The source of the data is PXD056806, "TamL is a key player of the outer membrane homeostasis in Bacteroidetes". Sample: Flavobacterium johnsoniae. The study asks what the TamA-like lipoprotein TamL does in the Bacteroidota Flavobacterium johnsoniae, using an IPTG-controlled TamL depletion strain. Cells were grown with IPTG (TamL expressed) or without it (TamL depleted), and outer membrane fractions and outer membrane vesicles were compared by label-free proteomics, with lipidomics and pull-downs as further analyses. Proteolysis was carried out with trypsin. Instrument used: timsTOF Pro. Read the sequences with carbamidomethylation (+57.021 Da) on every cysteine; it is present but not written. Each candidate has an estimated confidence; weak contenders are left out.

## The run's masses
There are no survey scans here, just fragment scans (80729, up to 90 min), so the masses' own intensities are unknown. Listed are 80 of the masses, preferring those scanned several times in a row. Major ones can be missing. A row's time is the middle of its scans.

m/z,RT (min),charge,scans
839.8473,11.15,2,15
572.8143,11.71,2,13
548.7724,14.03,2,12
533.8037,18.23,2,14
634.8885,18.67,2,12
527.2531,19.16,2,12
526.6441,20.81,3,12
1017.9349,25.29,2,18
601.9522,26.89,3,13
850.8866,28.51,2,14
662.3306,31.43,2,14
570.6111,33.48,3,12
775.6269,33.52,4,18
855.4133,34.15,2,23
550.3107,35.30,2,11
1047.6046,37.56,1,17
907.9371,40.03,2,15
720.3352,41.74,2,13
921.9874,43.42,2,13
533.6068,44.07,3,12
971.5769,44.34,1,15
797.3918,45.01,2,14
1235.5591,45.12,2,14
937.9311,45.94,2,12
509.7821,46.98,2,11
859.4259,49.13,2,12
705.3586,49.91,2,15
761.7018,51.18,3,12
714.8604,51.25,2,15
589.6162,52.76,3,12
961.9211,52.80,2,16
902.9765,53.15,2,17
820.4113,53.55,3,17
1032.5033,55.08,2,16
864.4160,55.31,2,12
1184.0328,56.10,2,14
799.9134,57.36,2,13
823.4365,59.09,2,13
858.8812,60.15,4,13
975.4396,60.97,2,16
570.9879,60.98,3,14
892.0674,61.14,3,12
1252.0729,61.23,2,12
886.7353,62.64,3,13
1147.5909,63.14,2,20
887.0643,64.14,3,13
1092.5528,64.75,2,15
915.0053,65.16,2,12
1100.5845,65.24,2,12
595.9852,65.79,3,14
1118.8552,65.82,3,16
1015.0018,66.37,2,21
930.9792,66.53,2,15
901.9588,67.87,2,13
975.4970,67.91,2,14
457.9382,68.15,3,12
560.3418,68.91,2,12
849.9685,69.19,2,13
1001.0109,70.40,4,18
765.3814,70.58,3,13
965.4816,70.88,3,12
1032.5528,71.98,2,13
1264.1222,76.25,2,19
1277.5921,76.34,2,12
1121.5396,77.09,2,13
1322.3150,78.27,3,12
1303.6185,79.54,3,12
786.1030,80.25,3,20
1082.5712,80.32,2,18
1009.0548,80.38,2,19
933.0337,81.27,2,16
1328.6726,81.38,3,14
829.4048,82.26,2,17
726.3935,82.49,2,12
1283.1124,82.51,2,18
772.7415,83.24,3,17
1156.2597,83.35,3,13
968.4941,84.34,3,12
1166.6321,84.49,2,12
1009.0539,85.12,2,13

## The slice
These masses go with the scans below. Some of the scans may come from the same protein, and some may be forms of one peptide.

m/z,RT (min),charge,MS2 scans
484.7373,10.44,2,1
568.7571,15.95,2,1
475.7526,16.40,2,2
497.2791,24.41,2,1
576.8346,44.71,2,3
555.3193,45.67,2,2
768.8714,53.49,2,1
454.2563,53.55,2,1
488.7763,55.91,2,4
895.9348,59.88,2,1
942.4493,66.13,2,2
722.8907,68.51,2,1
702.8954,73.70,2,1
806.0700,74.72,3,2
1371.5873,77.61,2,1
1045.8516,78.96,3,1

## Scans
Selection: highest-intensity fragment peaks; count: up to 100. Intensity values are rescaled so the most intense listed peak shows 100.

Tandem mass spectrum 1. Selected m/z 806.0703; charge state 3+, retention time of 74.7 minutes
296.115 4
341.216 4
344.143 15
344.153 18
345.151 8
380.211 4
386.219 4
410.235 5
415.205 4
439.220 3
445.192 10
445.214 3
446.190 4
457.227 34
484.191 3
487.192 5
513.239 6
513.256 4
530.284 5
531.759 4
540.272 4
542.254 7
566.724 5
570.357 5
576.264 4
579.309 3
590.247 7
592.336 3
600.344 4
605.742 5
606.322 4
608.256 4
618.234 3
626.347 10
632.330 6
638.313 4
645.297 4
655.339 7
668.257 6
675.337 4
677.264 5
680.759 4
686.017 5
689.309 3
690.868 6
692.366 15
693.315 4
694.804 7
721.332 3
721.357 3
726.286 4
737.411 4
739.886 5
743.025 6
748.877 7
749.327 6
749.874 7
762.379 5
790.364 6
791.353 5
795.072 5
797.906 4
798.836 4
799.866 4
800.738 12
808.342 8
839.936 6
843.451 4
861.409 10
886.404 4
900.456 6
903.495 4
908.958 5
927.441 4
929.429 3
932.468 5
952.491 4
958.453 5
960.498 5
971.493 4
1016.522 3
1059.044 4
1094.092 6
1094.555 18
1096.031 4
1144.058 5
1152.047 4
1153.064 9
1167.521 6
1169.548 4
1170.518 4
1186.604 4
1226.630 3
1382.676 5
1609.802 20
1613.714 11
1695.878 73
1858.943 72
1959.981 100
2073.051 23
Marked peaks: 626.347 (y11++), 690.868 (y12++), 1695.878 (y15), 1858.943 (y16), 1959.981 (y17), 2073.051 (y18), 1094.555 (y19++), 1152.047 (y20++), 344.143 (b3), 457.227 (b4), 721.332 (b6), 839.936 (y15-NH3++), 971.493 (y17-H2O++), 439.220 (b4-H2O), 540.272 (b5-H2O), 790.364 (b7-H2O), 445.192 (int. DDLT)
Putative peptide: IDDLTYSIDEAGTTIVNTYRR
Certainty: 90%

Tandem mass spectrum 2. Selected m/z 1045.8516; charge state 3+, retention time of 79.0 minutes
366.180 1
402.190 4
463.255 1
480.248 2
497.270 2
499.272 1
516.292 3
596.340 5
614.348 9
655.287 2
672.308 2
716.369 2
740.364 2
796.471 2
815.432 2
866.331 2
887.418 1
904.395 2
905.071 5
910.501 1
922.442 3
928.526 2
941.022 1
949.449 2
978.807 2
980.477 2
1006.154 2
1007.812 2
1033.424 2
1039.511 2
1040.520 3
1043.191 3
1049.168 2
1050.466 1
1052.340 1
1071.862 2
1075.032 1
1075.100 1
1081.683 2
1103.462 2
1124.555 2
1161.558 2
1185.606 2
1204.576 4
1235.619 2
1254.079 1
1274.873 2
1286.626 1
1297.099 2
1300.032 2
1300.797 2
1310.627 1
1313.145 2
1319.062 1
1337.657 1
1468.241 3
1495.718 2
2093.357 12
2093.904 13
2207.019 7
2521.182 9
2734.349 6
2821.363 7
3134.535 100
Marked peaks: no assignments
Putative peptide: no confident match

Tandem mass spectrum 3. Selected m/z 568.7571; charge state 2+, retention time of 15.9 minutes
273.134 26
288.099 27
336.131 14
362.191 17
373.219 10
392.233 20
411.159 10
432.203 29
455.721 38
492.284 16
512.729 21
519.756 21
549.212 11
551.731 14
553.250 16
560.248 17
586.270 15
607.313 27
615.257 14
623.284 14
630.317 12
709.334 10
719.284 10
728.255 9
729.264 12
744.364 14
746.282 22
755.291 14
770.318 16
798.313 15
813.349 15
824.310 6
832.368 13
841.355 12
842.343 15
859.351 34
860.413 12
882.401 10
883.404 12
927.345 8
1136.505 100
Marked peaks: 492.284 (y4), 607.313 (y5), 744.364 (y6), 746.282 (b6), 859.351 (b7), 728.255 (b6-H2O), 841.355 (b7-H2O), 842.343 (b7-NH3), 560.248 (p-NH3++), 1136.505 (p)
Putative peptide: NDYHDTIMK
Certainty: 99%

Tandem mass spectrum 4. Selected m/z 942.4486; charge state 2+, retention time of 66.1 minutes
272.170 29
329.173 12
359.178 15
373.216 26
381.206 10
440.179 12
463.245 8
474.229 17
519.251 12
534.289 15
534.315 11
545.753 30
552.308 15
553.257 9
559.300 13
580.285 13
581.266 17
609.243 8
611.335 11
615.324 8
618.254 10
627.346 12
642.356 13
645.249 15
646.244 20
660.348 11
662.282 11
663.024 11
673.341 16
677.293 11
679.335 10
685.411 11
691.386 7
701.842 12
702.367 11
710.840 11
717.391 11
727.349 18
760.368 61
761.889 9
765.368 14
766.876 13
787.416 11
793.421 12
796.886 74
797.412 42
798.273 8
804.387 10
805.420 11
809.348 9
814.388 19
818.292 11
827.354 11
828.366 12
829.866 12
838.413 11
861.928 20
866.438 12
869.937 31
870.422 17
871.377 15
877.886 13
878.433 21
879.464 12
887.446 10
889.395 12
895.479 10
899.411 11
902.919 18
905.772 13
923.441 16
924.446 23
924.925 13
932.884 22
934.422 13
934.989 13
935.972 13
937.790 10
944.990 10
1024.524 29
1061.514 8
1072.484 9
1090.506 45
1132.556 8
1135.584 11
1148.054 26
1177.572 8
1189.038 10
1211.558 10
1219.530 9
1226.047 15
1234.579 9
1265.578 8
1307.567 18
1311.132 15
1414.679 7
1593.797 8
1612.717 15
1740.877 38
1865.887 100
Marked peaks: 272.170 (y2), 373.216 (y3), 559.300 (y4), 673.341 (y5), 760.368 (y6), 923.441 (y7), 1135.584 (y9), 796.886 (y14++), 878.433 (y15++), 662.282 (b6), 1211.558 (b11), 1612.717 (b14), 645.249 (b6-NH3), 1307.567 (b12-H2O)
Putative peptide: QYPDGTSLVYSNWTPR
Certainty: 99%

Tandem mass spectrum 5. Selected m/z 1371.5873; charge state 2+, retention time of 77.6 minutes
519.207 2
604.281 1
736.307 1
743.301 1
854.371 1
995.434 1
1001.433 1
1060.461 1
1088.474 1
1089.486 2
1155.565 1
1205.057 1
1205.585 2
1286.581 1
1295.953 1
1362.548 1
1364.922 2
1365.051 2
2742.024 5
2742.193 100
Marked peaks: 995.434 (y7), 854.371 (b8), 1001.433 (b9), 1088.474 (b10), 2742.193 (p)
Putative peptide: GNYGGIEYFSPQTFDAFNTCYYK
Certainty: 60%

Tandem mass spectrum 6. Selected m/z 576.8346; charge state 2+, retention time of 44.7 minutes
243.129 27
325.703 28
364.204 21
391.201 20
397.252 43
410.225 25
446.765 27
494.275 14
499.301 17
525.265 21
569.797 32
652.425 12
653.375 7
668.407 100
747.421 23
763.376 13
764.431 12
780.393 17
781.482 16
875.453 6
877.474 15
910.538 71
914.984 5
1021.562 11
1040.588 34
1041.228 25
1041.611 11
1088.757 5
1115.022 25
Marked peaks: 397.252 (y3), 668.407 (y6), 781.482 (y7), 910.538 (y8), 325.703 (y6-H2O++), 446.765 (y8-H2O++), 1021.562 (y9-H2O), 875.453 (b8-H2O)
Putative peptide: LEELGLTHIK
Certainty: 90%

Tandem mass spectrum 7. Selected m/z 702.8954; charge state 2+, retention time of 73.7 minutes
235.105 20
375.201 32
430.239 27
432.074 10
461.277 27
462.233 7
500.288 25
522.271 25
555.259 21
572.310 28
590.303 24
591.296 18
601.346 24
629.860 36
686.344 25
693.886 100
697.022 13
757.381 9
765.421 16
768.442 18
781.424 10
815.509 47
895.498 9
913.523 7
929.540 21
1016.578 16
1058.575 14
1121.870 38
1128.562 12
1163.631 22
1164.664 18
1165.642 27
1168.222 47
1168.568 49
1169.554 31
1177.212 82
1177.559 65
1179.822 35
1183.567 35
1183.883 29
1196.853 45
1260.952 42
Marked peaks: 461.277 (y4), 815.509 (y7), 929.540 (y8), 1016.578 (y9), 1163.631 (y10), 590.303 (b5), 1058.575 (b9), 572.310 (y5-NH3), 500.288 (y9-NH3++), 629.860 (y11-H2O++), 686.344 (b6-NH3), 1128.562 (b10-NH3), 693.886 (p-H2O++)
Putative peptide: QLFSNIIQNSLK
Certainty: 50%
Next best: QLFSNLIQNSLK (confidence 50%)

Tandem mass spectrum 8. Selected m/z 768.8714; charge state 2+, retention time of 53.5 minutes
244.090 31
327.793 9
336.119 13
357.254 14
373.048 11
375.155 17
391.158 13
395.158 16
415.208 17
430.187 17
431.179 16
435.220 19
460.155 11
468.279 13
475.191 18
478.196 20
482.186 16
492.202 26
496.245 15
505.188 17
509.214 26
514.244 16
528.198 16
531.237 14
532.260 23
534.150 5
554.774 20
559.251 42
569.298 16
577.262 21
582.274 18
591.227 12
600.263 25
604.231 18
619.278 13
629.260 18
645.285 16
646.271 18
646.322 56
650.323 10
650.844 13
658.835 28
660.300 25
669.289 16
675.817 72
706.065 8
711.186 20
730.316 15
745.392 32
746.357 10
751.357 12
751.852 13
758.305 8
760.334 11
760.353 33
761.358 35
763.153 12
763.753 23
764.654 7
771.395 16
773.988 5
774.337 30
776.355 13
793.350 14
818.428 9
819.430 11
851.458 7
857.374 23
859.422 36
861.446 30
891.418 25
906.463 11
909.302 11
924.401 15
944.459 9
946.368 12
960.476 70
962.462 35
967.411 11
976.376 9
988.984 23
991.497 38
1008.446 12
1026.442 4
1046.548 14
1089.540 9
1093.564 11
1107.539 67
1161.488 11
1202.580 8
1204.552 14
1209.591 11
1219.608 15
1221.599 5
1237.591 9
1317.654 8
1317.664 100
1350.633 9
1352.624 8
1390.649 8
Marked peaks: 357.254 (y3), 646.322 (y5), 745.392 (y6), 859.422 (y7), 960.476 (y8), 1107.539 (y9), 1350.633 (y11), 675.817 (y11++), 430.187 (b4), 577.262 (b5), 891.418 (b8), 1390.649 (b12), 468.279 (y4-H2O), 1089.540 (y9-H2O), 559.251 (b5-H2O), 660.300 (b6-H2O), 774.337 (b7-H2O), 760.353 (p-NH3++), 391.158 (int. NEF)
Putative peptide: SVNEFTNVCEPLK
Certainty: 99%

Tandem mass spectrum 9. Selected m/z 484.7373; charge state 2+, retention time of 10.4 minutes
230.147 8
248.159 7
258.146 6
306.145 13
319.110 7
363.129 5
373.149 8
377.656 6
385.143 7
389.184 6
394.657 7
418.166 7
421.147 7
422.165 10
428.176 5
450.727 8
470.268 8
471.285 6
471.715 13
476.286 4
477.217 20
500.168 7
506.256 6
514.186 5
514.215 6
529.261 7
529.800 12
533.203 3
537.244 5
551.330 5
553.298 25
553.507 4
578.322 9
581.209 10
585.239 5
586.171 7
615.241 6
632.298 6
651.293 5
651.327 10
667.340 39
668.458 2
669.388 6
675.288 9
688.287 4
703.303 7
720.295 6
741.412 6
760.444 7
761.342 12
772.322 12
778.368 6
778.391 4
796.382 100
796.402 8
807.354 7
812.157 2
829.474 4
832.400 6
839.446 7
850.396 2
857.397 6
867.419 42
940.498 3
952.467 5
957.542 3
Marked peaks: 248.159 (y2), 553.298 (y5), 667.340 (y6), 796.382 (y7), 867.419 (y8), 230.147 (y2-H2O), 778.368 (y7-H2O), 850.396 (y8-NH3), 703.303 (b7-H2O), 306.145 (int. GFT)
Putative peptide: TAENGFTTK
Certainty: 99%

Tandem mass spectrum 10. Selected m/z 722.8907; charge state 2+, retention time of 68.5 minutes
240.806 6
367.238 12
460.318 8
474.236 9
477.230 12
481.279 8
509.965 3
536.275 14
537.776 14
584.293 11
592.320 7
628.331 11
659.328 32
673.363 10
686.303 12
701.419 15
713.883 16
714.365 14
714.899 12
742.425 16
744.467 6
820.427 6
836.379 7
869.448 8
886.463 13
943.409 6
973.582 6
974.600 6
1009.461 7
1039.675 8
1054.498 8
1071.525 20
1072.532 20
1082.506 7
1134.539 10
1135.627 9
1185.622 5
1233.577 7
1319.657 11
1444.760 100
Marked peaks: 659.328 (y5), 886.463 (y7), 1071.525 (y9), 536.275 (y9++), 673.363 (b6), 1054.498 (y9-NH3), 584.293 (y10-NH3++), 713.883 (p-H2O++), 714.365 (p-NH3++), 1072.532 (y9 M+1)
Putative peptide: LFLGQNIFEAHR
Certainty: 90%

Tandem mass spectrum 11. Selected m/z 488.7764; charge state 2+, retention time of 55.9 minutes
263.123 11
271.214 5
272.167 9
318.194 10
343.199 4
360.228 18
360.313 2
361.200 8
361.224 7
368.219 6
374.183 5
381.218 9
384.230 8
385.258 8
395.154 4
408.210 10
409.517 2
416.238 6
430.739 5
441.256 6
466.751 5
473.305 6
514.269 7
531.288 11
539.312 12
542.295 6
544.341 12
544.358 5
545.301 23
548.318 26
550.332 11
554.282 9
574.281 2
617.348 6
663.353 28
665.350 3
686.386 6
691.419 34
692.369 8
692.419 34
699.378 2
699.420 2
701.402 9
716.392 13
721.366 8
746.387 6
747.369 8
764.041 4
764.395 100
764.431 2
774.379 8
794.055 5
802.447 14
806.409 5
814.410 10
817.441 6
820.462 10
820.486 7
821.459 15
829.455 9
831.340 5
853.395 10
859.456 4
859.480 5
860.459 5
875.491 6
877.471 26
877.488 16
Marked peaks: 272.167 (y2), 385.258 (y3), 548.318 (y4), 663.353 (y5), 764.395 (y6), 877.471 (y7), 802.447 (b7), 531.288 (y4-NH3), 746.387 (y6-H2O), 747.369 (y6-NH3), 374.183 (y6-NH3++), 859.456 (y7-H2O), 860.459 (y7-NH3), 574.281 (b5-H2O)
Putative peptide: VLTDYLPR
Certainty: 99%

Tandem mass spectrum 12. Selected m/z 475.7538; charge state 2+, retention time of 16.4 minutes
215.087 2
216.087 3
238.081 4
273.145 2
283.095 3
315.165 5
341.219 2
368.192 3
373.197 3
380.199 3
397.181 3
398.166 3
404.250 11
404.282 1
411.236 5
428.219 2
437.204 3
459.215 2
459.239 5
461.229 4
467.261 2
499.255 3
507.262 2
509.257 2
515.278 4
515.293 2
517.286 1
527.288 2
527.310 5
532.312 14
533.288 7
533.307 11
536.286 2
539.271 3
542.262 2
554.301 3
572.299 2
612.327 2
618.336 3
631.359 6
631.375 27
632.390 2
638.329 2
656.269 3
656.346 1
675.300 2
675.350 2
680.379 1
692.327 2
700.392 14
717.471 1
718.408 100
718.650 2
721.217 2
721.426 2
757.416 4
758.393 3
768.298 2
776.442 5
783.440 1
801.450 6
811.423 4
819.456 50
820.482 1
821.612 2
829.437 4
Marked peaks: 404.250 (y4), 532.312 (y5), 631.375 (y6), 718.408 (y7), 819.456 (y8), 515.278 (y5-NH3), 700.392 (y7-H2O), 801.450 (y8-H2O), 215.087 (b2-H2O), 315.165 (int. SVQ)
Putative peptide: MTSVQGSIK
Certainty: 99%

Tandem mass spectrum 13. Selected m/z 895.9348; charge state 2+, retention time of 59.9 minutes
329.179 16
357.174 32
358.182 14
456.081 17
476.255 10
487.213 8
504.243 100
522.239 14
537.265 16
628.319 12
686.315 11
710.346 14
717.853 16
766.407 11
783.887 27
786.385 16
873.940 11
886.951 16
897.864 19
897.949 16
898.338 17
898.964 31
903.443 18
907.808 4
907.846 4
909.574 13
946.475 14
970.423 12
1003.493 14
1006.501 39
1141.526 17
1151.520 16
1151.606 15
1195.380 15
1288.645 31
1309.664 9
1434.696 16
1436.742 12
Marked peaks: 522.239 (y4), 1434.696 (y12), 717.853 (y12++), 357.174 (b3), 504.243 (b4), 786.385 (b7), 487.213 (b4-NH3), 329.179 (a3)
Putative peptide: LNEFPNAELQINCTK
Certainty: 90%

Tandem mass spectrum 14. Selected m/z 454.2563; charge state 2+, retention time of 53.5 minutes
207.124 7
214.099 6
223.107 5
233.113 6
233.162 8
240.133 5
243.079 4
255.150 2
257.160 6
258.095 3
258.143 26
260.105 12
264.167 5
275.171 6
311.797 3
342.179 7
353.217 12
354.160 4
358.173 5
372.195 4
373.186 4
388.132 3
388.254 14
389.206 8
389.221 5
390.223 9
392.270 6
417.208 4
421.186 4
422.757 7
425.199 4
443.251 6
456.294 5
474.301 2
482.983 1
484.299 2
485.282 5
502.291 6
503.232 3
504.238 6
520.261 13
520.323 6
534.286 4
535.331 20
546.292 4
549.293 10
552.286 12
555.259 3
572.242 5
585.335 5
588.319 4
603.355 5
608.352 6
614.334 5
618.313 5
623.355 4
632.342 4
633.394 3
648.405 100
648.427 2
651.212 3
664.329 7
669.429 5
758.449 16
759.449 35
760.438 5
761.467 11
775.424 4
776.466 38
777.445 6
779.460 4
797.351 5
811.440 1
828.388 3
Marked peaks: 275.171 (y2), 388.254 (y3), 535.331 (y4), 648.405 (y5), 776.466 (y6), 260.105 (b2), 373.186 (b3), 520.261 (b4), 257.160 (y2-H2O), 258.143 (y2-NH3), 759.449 (y6-NH3), 243.079 (b2-NH3), 503.232 (b4-NH3)
Putative peptide: MQLFLQK
Certainty: 98%

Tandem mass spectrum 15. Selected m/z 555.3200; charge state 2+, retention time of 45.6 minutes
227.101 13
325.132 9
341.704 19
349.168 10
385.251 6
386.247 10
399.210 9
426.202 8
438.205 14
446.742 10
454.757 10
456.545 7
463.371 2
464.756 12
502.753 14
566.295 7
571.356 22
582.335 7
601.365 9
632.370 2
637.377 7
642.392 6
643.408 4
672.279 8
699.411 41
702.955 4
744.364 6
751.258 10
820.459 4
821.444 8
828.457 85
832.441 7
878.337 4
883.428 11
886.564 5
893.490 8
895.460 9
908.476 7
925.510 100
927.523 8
Marked peaks: 385.251 (y3), 571.356 (y5), 642.392 (y6), 699.411 (y7), 828.457 (y8), 925.510 (y9), 908.476 (y9-NH3), 227.101 (int. PE)
Putative peptide: ALPEGASVPLR
Certainty: 99%

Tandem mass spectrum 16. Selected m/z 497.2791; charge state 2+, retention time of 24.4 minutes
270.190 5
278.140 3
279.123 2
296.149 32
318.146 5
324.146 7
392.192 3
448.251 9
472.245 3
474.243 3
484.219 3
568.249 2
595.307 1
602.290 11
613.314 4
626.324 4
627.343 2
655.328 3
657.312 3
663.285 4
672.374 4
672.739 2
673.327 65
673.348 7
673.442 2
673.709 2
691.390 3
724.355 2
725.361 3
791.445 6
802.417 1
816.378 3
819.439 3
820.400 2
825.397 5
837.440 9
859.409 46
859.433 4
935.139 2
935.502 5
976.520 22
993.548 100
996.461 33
Marked peaks: 595.307 (y5), 724.355 (y6), 837.440 (y7), 270.190 (b2), 672.374 (b6), 819.439 (b7), 392.192 (y3-NH3), 820.400 (y7-NH3), 655.328 (b6-NH3), 802.417 (b7-NH3)
Putative peptide: RLESVSFR
Certainty: 75%

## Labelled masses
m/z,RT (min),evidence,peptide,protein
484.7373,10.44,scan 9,TAENGFTTK,beta-N-acetylhexosaminidase (A5FAE4)
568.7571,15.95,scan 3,NDYHDTIMK,beta-N-acetylhexosaminidase (A5FAE4)
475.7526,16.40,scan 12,MTSVQGSIK,Outer membrane transport energization protein ExbB (A0A1M5T6X2)
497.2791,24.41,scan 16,RLESVSFR (uncertain),"Beta-N-acetylglucosaminidase-like protein Glycoside hydrolase family 20 (A5FB64), if the peptide is right"
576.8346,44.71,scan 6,LEELGLTHIK,Beta-N-acetylglucosaminidase-like protein Glycoside hydrolase family 20 (A5FB64)
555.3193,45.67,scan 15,ALPEGASVPLR,Nicotinamide phosphoribosyltransferase (A5FLZ1)
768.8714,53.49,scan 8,SVNEFTNVCEPLK,Beta-N-acetylglucosaminidase-like protein Glycoside hydrolase family 20 (A5FB64)
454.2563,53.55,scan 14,MQLFLQK,beta-N-acetylhexosaminidase (A5FAE4)
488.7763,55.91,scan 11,VLTDYLPR,Nicotinamide phosphoribosyltransferase (A5FLZ1)
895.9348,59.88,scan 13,LNEFPNAELQINCTK,Beta-N-acetylglucosaminidase-like protein Glycoside hydrolase family 20 (A5FB64)
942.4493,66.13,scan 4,QYPDGTSLVYSNWTPR,Nicotinamide phosphoribosyltransferase (A5FLZ1)
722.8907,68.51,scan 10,LFLGQNIFEAHR,UDP-N-acetylmuramyl pentapeptide phosphotransferase/UDP-N-acetylglucosamine-1-phosphate transferase (A5FN51)
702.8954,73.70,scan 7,QLFSNIIQNSLK (I or L uncertain),a variant or close relative of histidine kinase (A5FD80)
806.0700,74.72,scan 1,IDDLTYSIDEAGTTIVNTYRR,Outer membrane transport energization protein ExbB (A0A1M5T6X2)
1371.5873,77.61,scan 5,GNYGGIEYFSPQTFDAFNTCYYK (uncertain),"beta-N-acetylhexosaminidase (A5FAE4), if the peptide is right"
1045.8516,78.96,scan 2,unassigned,-

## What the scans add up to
- Scans 1 and 12: 2 peptides of Outer membrane transport energization protein ExbB (SAMN05444388_11113, A0A1M5T6X2). These scans cover residues 102-110 and 247-267 of its 274 residues.
- Scans 3, 9 and 14: 3 peptides of beta-N-acetylhexosaminidase (Fjoh_4819, A5FAE4). These scans cover residues 746-754, 763-771 and 882-888 of its 997 residues. Scan 5 may belong here too.
- Scans 4, 11 and 15: 3 peptides of Nicotinamide phosphoribosyltransferase (Fjoh_0745, A5FLZ1). These scans cover residues 17-32, 108-118 and 280-287 of its 489 residues.
- Scans 6, 8 and 13: 3 peptides of Beta-N-acetylglucosaminidase-like protein Glycoside hydrolase family 20 (Fjoh_4556, A5FB64). These scans cover residues 84-98, 514-523 and 540-552 of its 688 residues. Scan 16 may belong here too.